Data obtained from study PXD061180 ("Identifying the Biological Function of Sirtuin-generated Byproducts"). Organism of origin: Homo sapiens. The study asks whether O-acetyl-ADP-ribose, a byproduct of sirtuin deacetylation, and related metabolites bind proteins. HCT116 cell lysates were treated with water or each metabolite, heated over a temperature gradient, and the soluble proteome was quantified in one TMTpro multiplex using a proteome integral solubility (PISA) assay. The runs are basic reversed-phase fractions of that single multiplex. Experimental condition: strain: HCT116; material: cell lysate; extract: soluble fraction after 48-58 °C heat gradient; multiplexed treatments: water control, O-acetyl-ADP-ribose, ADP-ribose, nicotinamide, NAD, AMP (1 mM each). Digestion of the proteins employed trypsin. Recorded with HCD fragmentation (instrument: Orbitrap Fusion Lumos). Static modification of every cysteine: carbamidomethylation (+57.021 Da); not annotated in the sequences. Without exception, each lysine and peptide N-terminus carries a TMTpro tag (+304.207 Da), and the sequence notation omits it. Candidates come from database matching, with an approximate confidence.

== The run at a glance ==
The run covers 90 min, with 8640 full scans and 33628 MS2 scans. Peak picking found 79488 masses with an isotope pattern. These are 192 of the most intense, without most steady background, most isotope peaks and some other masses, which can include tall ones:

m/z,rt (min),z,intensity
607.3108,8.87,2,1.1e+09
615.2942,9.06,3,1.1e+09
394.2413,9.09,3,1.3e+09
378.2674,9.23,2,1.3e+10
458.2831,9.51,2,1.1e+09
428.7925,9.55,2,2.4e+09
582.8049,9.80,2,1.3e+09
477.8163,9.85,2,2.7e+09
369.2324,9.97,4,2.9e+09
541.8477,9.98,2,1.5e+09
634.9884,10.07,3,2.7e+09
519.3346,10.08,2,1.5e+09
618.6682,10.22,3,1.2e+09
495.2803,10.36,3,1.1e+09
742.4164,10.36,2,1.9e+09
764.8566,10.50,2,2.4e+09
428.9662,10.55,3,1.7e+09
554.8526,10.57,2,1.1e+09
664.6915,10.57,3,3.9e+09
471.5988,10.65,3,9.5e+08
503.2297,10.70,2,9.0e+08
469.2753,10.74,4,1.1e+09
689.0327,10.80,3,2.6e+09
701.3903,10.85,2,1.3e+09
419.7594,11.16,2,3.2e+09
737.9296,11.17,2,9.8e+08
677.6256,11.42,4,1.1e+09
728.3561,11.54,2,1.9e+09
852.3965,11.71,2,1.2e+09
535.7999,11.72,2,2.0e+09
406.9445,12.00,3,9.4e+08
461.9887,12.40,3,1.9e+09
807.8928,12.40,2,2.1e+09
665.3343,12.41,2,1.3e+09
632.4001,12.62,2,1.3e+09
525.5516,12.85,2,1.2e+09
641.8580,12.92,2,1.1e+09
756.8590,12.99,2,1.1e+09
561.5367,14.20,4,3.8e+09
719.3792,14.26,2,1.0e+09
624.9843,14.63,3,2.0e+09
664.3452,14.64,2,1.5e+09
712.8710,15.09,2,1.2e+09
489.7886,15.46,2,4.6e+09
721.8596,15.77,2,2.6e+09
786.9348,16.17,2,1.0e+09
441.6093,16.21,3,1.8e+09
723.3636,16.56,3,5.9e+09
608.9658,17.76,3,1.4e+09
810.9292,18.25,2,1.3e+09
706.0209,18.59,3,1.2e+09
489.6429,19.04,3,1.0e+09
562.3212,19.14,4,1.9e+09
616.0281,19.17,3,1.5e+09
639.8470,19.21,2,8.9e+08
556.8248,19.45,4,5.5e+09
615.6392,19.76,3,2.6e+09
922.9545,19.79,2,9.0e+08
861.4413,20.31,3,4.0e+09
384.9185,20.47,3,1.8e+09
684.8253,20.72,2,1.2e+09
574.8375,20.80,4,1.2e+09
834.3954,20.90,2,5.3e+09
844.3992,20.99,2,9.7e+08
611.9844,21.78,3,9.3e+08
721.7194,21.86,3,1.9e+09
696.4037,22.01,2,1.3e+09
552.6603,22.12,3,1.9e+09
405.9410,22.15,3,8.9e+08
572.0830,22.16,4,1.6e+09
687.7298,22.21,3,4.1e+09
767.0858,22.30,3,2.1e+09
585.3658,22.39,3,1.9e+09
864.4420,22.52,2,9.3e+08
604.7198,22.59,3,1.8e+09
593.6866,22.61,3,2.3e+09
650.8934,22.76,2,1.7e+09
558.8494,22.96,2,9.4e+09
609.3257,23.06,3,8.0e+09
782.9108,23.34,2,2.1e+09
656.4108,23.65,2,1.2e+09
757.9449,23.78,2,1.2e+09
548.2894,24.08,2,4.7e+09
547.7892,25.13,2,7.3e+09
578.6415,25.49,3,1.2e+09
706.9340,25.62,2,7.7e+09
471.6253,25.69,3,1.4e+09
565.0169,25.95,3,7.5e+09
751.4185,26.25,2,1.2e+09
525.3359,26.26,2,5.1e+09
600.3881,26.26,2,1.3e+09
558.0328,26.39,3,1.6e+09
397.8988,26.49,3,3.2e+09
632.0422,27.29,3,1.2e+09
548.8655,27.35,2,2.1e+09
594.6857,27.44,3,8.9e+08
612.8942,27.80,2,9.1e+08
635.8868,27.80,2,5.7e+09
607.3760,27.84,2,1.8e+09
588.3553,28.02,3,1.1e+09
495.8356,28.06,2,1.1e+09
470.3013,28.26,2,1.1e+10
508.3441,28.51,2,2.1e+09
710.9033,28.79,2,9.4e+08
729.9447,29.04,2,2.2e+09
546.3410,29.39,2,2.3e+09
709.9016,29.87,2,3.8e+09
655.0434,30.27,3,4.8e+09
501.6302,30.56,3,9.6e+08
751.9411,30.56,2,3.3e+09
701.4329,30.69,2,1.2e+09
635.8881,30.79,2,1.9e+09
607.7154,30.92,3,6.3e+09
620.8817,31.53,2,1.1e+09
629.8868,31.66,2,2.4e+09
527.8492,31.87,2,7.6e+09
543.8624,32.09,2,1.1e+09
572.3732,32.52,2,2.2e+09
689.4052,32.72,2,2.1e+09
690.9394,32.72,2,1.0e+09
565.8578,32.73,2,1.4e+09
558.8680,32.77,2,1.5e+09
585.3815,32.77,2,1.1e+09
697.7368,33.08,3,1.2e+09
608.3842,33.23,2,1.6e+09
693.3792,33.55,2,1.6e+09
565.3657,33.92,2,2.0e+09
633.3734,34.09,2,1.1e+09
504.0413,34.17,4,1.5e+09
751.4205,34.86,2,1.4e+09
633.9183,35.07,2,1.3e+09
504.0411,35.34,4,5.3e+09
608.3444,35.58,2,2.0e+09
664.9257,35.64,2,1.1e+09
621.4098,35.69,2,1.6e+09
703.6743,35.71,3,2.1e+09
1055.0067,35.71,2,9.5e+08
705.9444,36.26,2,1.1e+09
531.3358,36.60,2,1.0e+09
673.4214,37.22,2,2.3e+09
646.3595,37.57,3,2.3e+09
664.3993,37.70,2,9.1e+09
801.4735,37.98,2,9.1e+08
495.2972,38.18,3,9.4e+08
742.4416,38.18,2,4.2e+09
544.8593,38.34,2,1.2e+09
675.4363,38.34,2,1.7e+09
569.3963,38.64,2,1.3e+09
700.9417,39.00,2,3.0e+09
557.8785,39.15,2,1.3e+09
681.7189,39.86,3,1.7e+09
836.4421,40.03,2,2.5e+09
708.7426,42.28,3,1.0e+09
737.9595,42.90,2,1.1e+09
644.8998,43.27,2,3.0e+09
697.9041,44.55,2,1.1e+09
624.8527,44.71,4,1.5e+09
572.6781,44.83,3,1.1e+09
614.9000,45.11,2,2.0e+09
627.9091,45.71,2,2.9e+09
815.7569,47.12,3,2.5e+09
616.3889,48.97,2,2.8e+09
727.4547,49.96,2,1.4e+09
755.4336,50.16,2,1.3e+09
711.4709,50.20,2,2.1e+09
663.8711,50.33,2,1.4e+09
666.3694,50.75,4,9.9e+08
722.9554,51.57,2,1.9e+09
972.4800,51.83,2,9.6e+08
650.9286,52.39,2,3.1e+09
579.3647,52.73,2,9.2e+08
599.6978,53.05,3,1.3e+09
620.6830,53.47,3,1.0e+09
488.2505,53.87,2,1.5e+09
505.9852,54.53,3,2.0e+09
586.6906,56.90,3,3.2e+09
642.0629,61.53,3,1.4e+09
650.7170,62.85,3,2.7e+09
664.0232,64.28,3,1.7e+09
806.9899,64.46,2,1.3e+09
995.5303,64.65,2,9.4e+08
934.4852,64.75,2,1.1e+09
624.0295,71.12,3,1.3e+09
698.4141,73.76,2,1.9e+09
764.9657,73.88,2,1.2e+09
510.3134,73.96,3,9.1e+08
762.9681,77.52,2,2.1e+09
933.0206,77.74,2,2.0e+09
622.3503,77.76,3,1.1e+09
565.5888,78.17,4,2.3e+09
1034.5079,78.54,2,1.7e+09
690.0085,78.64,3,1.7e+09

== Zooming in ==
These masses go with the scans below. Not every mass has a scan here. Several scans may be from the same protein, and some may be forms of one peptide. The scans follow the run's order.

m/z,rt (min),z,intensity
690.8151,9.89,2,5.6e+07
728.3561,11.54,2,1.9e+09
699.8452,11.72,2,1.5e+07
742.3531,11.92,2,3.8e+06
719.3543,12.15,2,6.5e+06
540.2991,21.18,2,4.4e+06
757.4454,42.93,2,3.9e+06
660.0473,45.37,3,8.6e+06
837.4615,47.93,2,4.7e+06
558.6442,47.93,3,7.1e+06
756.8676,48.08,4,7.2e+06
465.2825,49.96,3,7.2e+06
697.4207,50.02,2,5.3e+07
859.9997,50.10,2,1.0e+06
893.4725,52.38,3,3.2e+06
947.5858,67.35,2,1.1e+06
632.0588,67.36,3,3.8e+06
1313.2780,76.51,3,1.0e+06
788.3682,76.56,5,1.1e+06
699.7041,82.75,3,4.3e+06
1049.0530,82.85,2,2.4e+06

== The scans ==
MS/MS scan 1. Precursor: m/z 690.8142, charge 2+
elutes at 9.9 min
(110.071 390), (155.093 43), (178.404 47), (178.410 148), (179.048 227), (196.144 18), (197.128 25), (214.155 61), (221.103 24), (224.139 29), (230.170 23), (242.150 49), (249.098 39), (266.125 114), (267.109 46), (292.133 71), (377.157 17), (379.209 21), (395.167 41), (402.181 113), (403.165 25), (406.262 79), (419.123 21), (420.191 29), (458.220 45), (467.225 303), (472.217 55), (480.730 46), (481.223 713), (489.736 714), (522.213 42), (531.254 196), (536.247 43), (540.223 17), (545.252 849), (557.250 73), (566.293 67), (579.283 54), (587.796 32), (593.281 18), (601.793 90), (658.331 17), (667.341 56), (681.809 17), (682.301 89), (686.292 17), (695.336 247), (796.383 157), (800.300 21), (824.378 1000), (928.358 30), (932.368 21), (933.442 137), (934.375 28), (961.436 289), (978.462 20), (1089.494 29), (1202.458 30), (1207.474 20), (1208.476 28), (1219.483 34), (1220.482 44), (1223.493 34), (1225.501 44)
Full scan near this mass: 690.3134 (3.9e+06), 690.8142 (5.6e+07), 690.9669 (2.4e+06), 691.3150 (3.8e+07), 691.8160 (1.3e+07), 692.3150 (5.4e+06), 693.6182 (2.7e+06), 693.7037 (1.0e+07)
Interpretation: TCEEHQLC (almost certain)
Labelled peaks:
b4: 824.38
b6²⁺: 545.25
b5²⁺: 481.22
H immonium: 110.07
b5: 961.44
b3: 695.34
y1: 179.05
a4: 796.38
a5: 933.44
internal-HQ: 266.13
y3-H2O: 402.18
b7²⁺: 601.79
parent-NH3²⁺: 682.30
b1: 406.26
y4: 557.25
y2: 292.13
b2: 566.29
internal-QL-CO: 214.16
a3: 667.34
b5-H2O²⁺: 472.22
internal-QL: 242.15
internal-EH: 267.11
b6-H2O²⁺: 536.25
internal-EHQ: 395.17
internal-EH-H2O: 249.10
b6: 1089.49
y3: 420.19
y3-NH3: 403.17
internal-HQL: 379.21
internal-CEE: 419.12
b7-NH3²⁺: 593.28
internal-EHQ-H2O: 377.16
y5: 686.29
parent-H2O²⁺: 681.81
y4-NH3: 540.22

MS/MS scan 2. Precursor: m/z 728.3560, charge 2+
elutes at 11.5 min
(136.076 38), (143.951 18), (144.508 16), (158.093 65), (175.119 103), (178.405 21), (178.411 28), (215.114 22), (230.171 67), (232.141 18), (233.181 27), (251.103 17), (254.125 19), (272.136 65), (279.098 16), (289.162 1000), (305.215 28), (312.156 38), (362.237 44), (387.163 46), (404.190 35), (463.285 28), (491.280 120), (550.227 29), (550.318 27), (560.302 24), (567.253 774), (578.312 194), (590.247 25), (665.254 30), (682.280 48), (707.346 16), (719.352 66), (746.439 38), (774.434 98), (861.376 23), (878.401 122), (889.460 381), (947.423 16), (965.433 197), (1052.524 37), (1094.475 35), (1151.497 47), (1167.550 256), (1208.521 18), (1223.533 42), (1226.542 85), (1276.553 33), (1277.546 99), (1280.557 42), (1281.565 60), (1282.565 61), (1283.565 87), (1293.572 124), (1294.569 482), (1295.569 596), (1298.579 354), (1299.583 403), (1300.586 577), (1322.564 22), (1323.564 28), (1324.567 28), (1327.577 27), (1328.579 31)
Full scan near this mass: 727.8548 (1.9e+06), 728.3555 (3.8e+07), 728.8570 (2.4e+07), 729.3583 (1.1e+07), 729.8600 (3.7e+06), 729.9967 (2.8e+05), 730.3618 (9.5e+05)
Interpretation: GESPVDYDGGR (almost certain)
Labelled peaks:
y3: 289.16
y5: 567.25
b6: 889.46
b8: 1167.55
y9: 965.43
b3: 578.31
y8: 878.40
b2: 491.28
y1: 175.12
b5: 774.43
parent-H2O²⁺: 719.35
y1-NH3: 158.09
y3-NH3: 272.14
y6: 682.28
y4-NH3: 387.16
b1: 362.24
Y immonium: 136.08
a5: 746.44
internal-PVD: 312.16
b7: 1052.52
y10: 1094.48
y4: 404.19
y6-NH3: 665.25
y5-NH3: 550.23
a2: 463.29
intact tag: 305.22
a3: 550.32
internal-PVDYD: 590.25
b3-H2O: 560.30
y8-NH3: 861.38
y2-NH3: 215.11
y2: 232.14
internal-DY-CO: 251.10
internal-DY: 279.10
y9-H2O: 947.42

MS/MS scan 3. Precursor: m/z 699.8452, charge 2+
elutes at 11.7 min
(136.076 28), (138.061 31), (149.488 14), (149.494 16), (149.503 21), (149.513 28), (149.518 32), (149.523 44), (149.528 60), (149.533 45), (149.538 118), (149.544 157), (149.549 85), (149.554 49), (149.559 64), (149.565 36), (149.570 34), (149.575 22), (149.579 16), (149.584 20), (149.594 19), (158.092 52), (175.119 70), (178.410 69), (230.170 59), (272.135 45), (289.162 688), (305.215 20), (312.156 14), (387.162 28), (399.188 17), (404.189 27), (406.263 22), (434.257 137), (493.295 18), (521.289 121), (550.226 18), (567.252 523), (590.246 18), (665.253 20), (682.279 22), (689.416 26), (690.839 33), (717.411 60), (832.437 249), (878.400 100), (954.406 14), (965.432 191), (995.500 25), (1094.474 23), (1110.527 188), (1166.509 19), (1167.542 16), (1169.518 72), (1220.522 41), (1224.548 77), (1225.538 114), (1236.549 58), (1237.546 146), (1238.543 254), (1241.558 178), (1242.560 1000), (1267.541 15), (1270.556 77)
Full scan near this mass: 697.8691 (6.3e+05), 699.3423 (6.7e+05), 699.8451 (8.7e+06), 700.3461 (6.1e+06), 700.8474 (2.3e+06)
Against scan 2, this peptide measures about 57.02 Da lighter. Recurring here: scan 2's y1, y3, y4, y5, y6, y8 and y9. Moved by the same mass: that scan's b2 to 434.26 (b1 here), b3 to 521.29 (b2 here), b5 to 717.41 (b4 here), b6 to 832.44 (b5 here), b7 to 995.50 (b6 here).
Interpretation: ESPVDYDGGR (almost certain)
Labelled peaks:
y3: 289.16
y5: 567.25
b5: 832.44
y9: 965.43
b7: 1110.53
b1: 434.26
b2: 521.29
y8: 878.40
y1: 175.12
b4: 717.41
y1-NH3: 158.09
y3-NH3: 272.14
parent-H2O²⁺: 690.84
y4-NH3: 387.16
Y immonium: 136.08
y4: 404.19
a4: 689.42
b6: 995.50
a1: 406.26
y6: 682.28
intact tag: 305.22
y6-NH3: 665.25
internal-PVDYD: 590.25
a2: 493.30
y5-NH3: 550.23
internal-SPVD: 399.19
b8: 1167.54
internal-PVD: 312.16

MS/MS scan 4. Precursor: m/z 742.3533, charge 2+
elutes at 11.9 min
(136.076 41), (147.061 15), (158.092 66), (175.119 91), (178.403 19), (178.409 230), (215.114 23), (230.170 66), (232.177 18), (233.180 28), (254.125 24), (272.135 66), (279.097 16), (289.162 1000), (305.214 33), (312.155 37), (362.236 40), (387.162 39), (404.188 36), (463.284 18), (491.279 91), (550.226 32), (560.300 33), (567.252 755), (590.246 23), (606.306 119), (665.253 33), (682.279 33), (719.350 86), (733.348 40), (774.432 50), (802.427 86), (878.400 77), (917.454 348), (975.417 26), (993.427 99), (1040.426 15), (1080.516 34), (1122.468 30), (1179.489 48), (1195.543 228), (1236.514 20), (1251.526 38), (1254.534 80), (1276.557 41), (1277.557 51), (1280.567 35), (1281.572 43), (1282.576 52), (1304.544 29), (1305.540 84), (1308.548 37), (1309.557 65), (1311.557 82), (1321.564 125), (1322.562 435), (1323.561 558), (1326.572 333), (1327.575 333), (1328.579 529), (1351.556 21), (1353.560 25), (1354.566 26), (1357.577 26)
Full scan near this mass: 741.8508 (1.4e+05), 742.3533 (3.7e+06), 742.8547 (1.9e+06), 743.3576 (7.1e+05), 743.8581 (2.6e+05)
Compared with scan 2, this peptide measures about 27.99 Da heavier. Recurring here: that scan's b1, b2, y1, y3, y4, y5, y6 and y8. Moved by the same mass: that scan's b3 to 606.31, b5 to 802.43, b6 to 917.45, b7 to 1080.52, b8 to 1195.54.
Interpretation: GES(fo)PVDYDGGR (highly likely)
Labelled peaks:
y3: 289.16
y5: 567.25
b6: 917.45
b8: 1195.54
b3: 606.31
y9: 993.43
b2: 491.28
y1: 175.12
b5: 802.43
y8: 878.40
y3-NH3: 272.14
y1-NH3: 158.09
a5: 774.43
Y immonium: 136.08
parent-H2O²⁺: 733.35
b1: 362.24
y4-NH3: 387.16
internal-S(fo)PV: 312.16
y4: 404.19
b7: 1080.52
intact tag: 305.21
y6-NH3: 665.25
y6: 682.28
y5-NH3: 550.23
y10: 1122.47
y9-H2O: 975.42
internal-PVDYD: 590.25
y2-NH3: 215.11
a2: 463.28
internal-DY: 279.10

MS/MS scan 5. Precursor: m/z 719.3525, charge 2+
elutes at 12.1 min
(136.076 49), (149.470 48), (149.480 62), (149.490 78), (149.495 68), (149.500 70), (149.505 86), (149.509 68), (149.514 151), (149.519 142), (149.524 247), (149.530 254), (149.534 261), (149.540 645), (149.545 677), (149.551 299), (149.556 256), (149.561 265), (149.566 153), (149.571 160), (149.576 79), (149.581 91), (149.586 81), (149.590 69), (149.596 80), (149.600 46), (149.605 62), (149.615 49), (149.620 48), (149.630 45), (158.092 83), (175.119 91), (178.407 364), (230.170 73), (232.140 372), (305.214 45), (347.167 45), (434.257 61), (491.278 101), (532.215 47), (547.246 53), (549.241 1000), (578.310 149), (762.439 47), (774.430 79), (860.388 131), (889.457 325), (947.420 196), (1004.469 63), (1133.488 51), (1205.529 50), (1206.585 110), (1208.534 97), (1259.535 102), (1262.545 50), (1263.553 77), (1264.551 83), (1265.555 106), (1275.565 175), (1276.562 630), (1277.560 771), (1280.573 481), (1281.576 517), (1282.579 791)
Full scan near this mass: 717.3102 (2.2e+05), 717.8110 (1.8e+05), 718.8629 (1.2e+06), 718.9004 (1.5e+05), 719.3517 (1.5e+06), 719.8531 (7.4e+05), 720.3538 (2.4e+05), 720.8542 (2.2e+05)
Compared with scan 2, the neutral mass is about 18.01 Da lighter. Shared peaks include scan 2's b2, b3, b5, b6, y1 and y2. Moved by the same mass: scan 2's y5 to 549.24, y8 to 860.39, y9 to 947.42.
Interpretation: GESPVDYD(-h2o)GGR (highly likely)
Labelled peaks:
y5: 549.24
y2: 232.14
b6: 889.46
y9: 947.42
b3: 578.31
y8: 860.39
b2: 491.28
y1: 175.12
y1-NH3: 158.09
b5: 774.43
Y immonium: 136.08
y5-NH3: 532.22
intact tag: 305.21

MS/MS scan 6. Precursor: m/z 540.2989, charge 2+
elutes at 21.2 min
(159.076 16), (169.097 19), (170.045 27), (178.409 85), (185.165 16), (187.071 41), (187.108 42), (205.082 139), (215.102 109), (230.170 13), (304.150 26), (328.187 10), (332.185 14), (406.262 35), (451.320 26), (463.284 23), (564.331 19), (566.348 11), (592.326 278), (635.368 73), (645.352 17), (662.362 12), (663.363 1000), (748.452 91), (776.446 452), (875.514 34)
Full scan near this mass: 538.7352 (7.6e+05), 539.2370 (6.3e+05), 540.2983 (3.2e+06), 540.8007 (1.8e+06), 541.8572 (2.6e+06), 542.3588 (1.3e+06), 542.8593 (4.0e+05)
Interpretation: TGEAIVDA (almost certain)
Labelled peaks:
b4: 663.36
b5: 776.45
b3: 592.33
y2: 205.08
internal-VD: 215.10
a5: 748.45
a4: 635.37
internal-VD-CO: 187.11
y2-H2O: 187.07
b1: 406.26
b6: 875.51
y3: 304.15
b2: 463.28
a3: 564.33
b4-H2O: 645.35
internal-IVD: 328.19

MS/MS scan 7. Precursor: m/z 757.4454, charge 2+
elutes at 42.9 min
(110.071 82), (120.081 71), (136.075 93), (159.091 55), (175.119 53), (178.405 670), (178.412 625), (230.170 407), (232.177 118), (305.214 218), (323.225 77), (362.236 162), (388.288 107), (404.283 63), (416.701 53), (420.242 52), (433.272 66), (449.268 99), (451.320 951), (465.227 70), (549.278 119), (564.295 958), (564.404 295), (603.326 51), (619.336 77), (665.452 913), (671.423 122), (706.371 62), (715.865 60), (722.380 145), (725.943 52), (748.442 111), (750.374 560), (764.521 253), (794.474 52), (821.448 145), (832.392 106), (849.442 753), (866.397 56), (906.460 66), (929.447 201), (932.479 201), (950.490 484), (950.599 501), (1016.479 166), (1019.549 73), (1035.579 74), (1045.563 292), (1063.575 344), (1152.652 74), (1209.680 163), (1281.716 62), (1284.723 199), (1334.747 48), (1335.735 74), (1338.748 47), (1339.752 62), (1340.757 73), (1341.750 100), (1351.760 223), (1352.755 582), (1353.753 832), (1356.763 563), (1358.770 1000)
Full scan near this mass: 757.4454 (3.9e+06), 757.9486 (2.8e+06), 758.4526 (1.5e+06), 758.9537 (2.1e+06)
Interpretation: GSQAGSASLK (about even)
Labelled peaks:
y1: 451.32
b8: 950.49
b9: 1063.58
y2: 564.40
b9-H2O: 1045.56
intact tag: 305.21
b8-H2O: 932.48
b1: 362.24
parent-H2O²⁺: 748.44
b2: 449.27
a9: 1035.58
y9: 1152.65

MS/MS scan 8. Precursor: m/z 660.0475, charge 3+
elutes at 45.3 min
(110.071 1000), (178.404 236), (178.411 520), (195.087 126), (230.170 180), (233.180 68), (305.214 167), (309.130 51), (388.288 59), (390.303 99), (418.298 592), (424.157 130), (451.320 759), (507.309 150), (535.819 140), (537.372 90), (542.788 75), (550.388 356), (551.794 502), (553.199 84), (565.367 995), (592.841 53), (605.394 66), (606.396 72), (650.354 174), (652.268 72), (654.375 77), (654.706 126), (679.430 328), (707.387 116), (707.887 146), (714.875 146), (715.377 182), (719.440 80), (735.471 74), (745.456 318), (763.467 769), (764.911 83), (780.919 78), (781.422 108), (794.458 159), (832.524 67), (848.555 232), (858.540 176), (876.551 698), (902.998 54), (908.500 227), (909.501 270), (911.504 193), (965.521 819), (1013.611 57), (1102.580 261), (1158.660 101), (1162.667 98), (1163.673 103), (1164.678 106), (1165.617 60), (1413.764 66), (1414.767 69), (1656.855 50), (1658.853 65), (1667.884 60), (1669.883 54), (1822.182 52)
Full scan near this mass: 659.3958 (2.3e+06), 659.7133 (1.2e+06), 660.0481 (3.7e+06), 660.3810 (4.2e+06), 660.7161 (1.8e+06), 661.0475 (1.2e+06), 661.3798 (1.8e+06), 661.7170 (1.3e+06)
Interpretation: LFPTIHGNDEVK (almost certain)
Labelled peaks:
H immonium: 110.07
b2: 565.37
y6: 965.52
b4: 763.47
y1: 451.32
b5: 876.55
b1: 418.30
y7²⁺: 551.79
y2: 550.39
y3: 679.43
b4-H2O: 745.46
y7: 1102.58
a5: 848.56
y5: 908.50
b10²⁺ 13C: 715.38
b5-H2O: 858.54
b9²⁺: 650.35
intact tag: 305.21
y4: 794.46
b6²⁺: 507.31
y10²⁺ 13C: 707.89
b10²⁺: 714.88
b7²⁺: 535.82
internal-HGND: 424.16
internal-HG: 195.09
parent-NH3³⁺ 13C: 654.71
y10²⁺: 707.39
y11²⁺ 13C: 781.42
a1: 390.30
a2: 537.37
y11²⁺: 780.92
parent-NH3³⁺: 654.38
y7-H2O²⁺: 542.79
a4: 735.47
y10 13C: 1414.77
y10: 1413.76
b6: 1013.61
b8²⁺: 592.84
internal-HGN: 309.13

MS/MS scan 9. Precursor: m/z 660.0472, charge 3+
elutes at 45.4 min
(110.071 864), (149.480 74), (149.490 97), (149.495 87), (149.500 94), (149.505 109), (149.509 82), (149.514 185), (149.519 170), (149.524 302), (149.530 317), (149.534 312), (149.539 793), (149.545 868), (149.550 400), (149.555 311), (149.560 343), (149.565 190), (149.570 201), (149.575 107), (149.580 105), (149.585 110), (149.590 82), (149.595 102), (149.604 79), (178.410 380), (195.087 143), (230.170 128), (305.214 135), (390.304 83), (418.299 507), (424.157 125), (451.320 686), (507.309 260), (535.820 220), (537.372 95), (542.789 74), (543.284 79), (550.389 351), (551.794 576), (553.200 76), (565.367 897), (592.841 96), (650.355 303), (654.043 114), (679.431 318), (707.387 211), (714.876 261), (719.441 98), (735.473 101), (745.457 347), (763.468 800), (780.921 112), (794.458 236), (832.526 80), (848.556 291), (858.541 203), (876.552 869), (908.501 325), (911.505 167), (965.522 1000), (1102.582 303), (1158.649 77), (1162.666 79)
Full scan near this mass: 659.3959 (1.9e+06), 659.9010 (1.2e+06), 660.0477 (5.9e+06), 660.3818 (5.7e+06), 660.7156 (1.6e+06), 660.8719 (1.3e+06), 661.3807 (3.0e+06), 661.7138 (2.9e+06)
Same precursor as scan 8 and at about the same time. The peaks in common include that scan's y3, y4, y5, y6, y7, y7²⁺, y10²⁺ and y11²⁺.
Interpretation: LFPTIHGNDEVK (almost certain)
Labelled peaks:
y6: 965.52
b2: 565.37
b5: 876.55
H immonium: 110.07
b4: 763.47
y1: 451.32
y7²⁺: 551.79
b1: 418.30
y2: 550.39
b4-H2O: 745.46
y5: 908.50
y3: 679.43
y7: 1102.58
b9²⁺: 650.36
a5: 848.56
b10²⁺: 714.88
b6²⁺: 507.31
y4: 794.46
b7²⁺: 535.82
y10²⁺: 707.39
b5-H2O: 858.54
internal-HG: 195.09
intact tag: 305.21
internal-HGND: 424.16
parent-H2O³⁺: 654.04
y11²⁺: 780.92
a4: 735.47
b8²⁺: 592.84
a2: 537.37
a1: 390.30
y7-NH3²⁺: 543.28
y7-H2O²⁺: 542.79

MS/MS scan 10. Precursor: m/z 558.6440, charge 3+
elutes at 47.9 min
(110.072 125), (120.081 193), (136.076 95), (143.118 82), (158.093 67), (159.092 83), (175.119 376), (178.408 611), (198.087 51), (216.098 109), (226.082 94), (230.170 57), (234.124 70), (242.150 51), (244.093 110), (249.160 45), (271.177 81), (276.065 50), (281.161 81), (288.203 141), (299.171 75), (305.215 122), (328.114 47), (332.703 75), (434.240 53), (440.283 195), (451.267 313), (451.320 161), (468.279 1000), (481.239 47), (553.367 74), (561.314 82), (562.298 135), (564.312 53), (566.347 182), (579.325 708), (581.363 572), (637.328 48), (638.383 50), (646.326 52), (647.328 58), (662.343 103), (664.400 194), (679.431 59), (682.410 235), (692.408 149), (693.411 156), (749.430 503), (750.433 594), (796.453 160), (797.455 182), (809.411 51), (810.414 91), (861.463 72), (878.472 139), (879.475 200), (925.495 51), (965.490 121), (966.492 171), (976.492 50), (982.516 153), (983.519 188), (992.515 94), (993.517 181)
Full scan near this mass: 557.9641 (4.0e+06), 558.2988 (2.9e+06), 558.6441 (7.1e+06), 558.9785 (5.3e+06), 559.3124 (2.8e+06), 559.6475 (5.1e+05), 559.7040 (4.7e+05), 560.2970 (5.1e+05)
Interpretation: YLTNEGIQYLR (almost certain)
Labelled peaks:
b1: 468.28
y4: 579.33
b2: 581.36
y6: 749.43
y1: 175.12
y3: 451.27
b3: 682.41
a1: 440.28
b3-H2O: 664.40
b6 13C: 983.52
b4: 796.45
b6: 982.52
y5: 692.41
y2: 288.20
y7: 878.47
y4-NH3: 562.30
intact tag: 305.22
b6-NH3: 965.49
internal-NE: 244.09
internal-TN: 216.10
Y immonium: 136.08
y8: 992.52
internal-NE-H2O: 226.08
y4-H2O: 561.31
y2-NH3: 271.18
internal-GIQ: 299.17
a2: 553.37
y1-NH3: 158.09
y3-NH3: 434.24
b5: 925.50
internal-IQ: 242.15
internal-TN-H2O: 198.09

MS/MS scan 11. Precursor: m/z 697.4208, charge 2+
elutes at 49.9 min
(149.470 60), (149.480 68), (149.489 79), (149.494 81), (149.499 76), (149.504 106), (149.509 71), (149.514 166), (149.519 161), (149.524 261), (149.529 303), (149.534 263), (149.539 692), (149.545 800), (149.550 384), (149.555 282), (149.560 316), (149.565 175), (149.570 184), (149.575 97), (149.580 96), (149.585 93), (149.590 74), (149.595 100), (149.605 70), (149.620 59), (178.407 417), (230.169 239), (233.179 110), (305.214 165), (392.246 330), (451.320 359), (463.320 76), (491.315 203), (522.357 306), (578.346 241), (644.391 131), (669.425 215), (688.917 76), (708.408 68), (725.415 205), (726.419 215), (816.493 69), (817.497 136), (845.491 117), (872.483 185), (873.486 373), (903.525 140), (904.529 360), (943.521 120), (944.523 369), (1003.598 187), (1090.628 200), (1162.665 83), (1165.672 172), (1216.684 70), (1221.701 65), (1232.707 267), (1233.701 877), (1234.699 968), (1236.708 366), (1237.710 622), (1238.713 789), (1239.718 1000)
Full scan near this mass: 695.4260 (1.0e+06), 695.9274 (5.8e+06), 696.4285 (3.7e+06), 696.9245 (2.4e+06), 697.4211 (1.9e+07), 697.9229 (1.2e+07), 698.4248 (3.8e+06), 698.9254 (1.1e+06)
Interpretation: SVSFFAK (almost certain)
Labelled peaks:
y1: 451.32
b1: 392.25
y2: 522.36
b3: 578.35
y3: 669.43
b4: 725.42
b2: 491.32
b5: 872.48
intact tag: 305.21
y5: 903.53
b6: 943.52
a2: 463.32
y4: 816.49

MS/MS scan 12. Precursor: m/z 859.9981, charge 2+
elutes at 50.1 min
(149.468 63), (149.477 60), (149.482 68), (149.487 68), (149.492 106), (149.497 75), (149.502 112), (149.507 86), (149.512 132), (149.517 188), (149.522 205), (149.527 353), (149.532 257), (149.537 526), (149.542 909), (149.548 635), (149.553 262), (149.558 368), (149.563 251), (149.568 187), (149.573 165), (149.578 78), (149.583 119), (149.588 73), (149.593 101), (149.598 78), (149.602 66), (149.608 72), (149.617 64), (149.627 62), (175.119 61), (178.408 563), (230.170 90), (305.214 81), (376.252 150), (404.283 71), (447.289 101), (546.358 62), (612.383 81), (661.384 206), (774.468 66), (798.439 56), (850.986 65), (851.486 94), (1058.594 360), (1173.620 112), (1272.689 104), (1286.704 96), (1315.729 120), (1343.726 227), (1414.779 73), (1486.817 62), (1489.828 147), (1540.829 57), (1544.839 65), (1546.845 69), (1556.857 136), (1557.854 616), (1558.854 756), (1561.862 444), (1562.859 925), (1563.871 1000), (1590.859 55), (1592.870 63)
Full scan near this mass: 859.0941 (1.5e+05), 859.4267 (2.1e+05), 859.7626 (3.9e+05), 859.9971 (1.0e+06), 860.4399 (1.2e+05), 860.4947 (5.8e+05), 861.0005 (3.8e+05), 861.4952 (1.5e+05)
Interpretation: AAVDATVNQVLASR (about even)
Labelled peaks:
y10: 1058.59
y13: 1343.73
b4: 661.38
b1: 376.25
y11: 1173.62
y12: 1272.69
b2: 447.29
parent-H2O²⁺ 13C: 851.49
intact tag: 305.21
parent-H2O²⁺: 850.99
b3: 546.36
y1: 175.12

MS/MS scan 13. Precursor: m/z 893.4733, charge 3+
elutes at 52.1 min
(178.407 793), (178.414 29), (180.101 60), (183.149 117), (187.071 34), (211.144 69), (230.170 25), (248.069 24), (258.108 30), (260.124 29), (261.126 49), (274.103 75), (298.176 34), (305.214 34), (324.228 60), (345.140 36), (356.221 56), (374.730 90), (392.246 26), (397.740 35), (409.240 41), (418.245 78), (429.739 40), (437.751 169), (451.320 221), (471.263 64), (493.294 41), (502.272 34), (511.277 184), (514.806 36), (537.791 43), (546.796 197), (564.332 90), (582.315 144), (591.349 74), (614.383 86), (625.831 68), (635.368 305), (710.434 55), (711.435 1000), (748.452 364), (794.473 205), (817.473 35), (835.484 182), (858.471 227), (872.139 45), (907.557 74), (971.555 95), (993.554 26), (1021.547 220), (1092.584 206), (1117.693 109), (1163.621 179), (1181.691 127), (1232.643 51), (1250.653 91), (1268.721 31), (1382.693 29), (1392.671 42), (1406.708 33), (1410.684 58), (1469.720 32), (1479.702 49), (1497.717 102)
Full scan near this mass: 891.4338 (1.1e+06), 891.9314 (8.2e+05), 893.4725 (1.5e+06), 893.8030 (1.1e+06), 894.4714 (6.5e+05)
Interpretation: STAALSGEAASCSPIIM(ox)PYK (almost certain)
Labelled peaks:
y3: 711.44
b5: 748.45
b4: 635.37
y4: 858.47
y1: 451.32
b8: 1021.55
b9: 1092.58
y4-CH4SO: 794.47
b6: 835.48
b10: 1163.62
y7: 1181.69
internal-PI-CO: 183.15
y7-CH4SO: 1117.69
b13: 1497.72
y5: 971.56
b11: 1250.65
b3: 564.33
y2: 614.38
internal-SGE: 274.10
y7²⁺: 591.35
y5-CH4SO: 907.56
internal-PI: 211.14
internal-PIIM(ox): 471.26
internal-PII: 324.23
b12: 1410.68
y3²⁺: 356.22
b11-H2O: 1232.64
b13-H2O: 1479.70
internal-IM(ox): 261.13
parent-CH4SO³⁺: 872.14
b12-H2O: 1392.67
b2: 493.29
y4²⁺: 429.74
internal-SGEA: 345.14
b6-H2O: 817.47
y4-CH4SO²⁺: 397.74
intact tag: 305.21
internal-GE: 187.07
internal-SPI: 298.18
a13: 1469.72
y8: 1268.72
internal-GEA: 258.11
a12: 1382.69
a8: 993.55
b1: 392.25
internal-SC: 248.07

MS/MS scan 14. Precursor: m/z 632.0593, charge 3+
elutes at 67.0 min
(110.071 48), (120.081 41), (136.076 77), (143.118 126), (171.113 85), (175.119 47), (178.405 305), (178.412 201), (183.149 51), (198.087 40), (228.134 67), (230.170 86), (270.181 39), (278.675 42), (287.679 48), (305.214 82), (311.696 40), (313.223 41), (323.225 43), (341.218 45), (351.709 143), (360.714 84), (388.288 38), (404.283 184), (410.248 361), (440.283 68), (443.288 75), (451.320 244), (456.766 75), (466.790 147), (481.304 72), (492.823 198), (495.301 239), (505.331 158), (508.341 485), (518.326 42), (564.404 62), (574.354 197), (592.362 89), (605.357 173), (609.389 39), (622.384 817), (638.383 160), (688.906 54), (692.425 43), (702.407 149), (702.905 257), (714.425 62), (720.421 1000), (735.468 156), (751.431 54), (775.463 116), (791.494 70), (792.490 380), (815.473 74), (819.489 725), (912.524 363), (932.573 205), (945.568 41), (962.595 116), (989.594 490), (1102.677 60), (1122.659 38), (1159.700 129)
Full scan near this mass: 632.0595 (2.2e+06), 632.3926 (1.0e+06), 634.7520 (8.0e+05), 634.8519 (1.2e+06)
Interpretation: VTSQVLGLGINGK (almost certain)
Labelled peaks:
b4: 720.42
y3: 622.38
b5: 819.49
b7: 989.59
y2: 508.34
y5: 792.49
y1: 451.32
b6: 932.57
b3-H2O: 574.35
b1: 404.28
y3-NH3: 605.36
b2: 505.33
y4: 735.47
b4-H2O: 702.41
b9: 1159.70
internal-LG-CO: 143.12
y5-NH3: 775.46
y7: 962.60
b3: 592.36
internal-LG: 171.11
intact tag: 305.21
a5: 791.49
internal-QV: 228.13
b8: 1102.68
internal-QVL: 341.22
a4: 692.43
y7-NH3: 945.57
y3²⁺: 311.70
internal-VLG: 270.18

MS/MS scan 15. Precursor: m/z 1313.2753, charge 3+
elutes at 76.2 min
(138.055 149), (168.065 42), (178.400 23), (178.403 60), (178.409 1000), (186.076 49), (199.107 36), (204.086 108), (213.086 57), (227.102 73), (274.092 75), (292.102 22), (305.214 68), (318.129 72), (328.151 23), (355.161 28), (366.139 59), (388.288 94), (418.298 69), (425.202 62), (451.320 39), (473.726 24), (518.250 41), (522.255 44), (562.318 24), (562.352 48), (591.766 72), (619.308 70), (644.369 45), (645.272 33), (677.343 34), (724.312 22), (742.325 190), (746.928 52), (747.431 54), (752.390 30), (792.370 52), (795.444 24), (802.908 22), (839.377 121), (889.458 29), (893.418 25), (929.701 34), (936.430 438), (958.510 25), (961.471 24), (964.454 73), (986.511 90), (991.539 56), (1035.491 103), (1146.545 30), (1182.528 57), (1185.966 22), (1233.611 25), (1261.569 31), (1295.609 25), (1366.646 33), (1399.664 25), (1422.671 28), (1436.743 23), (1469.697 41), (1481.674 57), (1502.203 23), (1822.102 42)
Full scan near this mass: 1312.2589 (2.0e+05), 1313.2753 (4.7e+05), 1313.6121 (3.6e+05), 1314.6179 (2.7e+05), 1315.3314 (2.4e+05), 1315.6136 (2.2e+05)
Interpretation: EQDDTAAM(ox)LADFIDCPPDDEKPPPPTEPDS (almost certain)
Labelled peaks:
y9: 936.43
y7: 742.33
y8: 839.38
b7: 1035.49
internal-PPDDEK: 986.51
b6: 964.45
y3: 318.13
internal-PPPPTE: 619.31
intact tag: 305.21
internal-PPTE: 425.20
b8: 1182.53
b11: 1481.67
b4: 792.37
internal-PPPTE: 522.26
b3: 677.34
b10: 1366.65
y6: 645.27
y18-H2O²⁺: 1146.55
internal-PDDEK: 889.46
b9: 1295.61
b5: 893.42
y15²⁺: 961.47
b2: 562.32
internal-PTE: 328.15
y7-H2O: 724.31

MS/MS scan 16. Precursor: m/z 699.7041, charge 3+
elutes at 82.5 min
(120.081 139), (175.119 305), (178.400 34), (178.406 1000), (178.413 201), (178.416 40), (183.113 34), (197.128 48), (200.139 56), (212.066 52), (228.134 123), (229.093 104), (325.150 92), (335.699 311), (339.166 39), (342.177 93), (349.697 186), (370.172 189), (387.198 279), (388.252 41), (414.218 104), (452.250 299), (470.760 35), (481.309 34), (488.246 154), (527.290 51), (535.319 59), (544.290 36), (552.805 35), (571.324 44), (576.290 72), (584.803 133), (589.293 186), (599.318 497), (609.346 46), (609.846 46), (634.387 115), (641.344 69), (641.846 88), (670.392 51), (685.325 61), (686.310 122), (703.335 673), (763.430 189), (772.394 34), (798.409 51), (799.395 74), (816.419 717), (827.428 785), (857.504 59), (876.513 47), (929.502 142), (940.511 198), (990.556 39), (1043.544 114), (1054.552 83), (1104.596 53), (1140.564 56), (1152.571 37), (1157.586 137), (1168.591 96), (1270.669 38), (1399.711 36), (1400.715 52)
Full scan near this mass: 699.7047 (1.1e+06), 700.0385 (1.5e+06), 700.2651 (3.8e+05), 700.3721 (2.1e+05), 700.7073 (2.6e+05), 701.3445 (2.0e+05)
Interpretation: M(ox)FVELNNLLNTTPDR (almost certain)
Labelled peaks:
b4: 827.43
y7: 816.42
y6: 703.34
b2: 599.32
y1: 175.12
b1: 452.25
y3: 387.20
b5: 940.51
b4-CH4SO: 763.43
y3-NH3: 370.17
y5: 589.29
y4: 488.25
y8: 929.50
F immonium: 120.08
y10: 1157.59
internal-LN: 228.13
y6-NH3: 686.31
b3-CH4SO: 634.39
y9: 1043.54
internal-NN: 229.09
b7: 1168.59
internal-LNN: 342.18
b6: 1054.55
y7-NH3: 799.40
y6-H2O: 685.33
b2-CH4SO: 535.32
internal-LN-CO: 200.14
y10-NH3: 1140.56
b7-CH4SO: 1104.60
y12 13C: 1400.72
a3: 670.39
y7-H2O: 798.41
b5-CH4SO: 876.51
a2: 571.32
b6-CH4SO: 990.56
y11: 1270.67
y12: 1399.71

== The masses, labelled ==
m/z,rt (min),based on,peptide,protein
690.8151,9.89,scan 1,TCEEHQLC,PDIA6
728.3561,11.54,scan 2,GESPVDYDGGR,PDIA6
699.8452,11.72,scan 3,ESPVDYDGGR,PDIA6
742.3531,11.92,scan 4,GES(fo)PVDYDGGR,PDIA6
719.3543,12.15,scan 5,GESPVDYD(-h2o)GGR,PDIA6
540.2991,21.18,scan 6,TGEAIVDA,PDIA6
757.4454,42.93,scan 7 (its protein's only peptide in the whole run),GSQAGSASLK (only a guess),"MTUS2, if the peptide is right (rests on one peptide)"
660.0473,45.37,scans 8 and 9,LFPTIHGNDEVK,MCM6
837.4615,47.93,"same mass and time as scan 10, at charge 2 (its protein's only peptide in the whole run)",YLTNEGIQYLR,RPS10 (rests on one peptide)
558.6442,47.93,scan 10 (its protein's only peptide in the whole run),YLTNEGIQYLR,RPS10 (rests on one peptide)
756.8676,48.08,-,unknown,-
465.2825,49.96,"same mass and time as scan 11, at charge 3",SVSFFAK,ELP6
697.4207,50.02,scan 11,SVSFFAK,ELP6
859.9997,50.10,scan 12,AAVDATVNQVLASR (only a guess),"PDIA6, if the peptide is right"
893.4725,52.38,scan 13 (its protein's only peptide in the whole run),STAALSGEAASCSPIIM(ox)PYK,MAP7 (rests on one peptide)
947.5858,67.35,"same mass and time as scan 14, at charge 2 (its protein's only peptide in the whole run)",VTSQVLGLGINGK,MAPKAPK2 (rests on one peptide)
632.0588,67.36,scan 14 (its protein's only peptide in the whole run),VTSQVLGLGINGK,MAPKAPK2 (rests on one peptide)
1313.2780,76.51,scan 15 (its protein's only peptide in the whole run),EQDDTAAM(ox)LADFIDCPPDDEKPPPPTEPDS,PELP1 (rests on one peptide)
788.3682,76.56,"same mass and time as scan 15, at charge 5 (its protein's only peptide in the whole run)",EQDDTAAM(ox)LADFIDCPPDDEKPPPPTEPDS,PELP1 (rests on one peptide)
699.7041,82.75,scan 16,M(ox)FVELNNLLNTTPDR,ELP6
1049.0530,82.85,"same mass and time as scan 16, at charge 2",M(ox)FVELNNLLNTTPDR,ELP6

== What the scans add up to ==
- Scans 1, 2, 3, 4, 5 and 6: 4 peptides of Protein disulfide-isomerase A6 (PDIA6, Q15084). These scans cover residues 119-126, 246-256 and 290-297 of its 440 residues. Scan 12 may belong here too.
- Scans 11 and 16: 2 peptides of Elongator complex protein 6 (ELP6, Q0PNE2). These scans cover residues 1-15 and 253-259 of its 266 residues.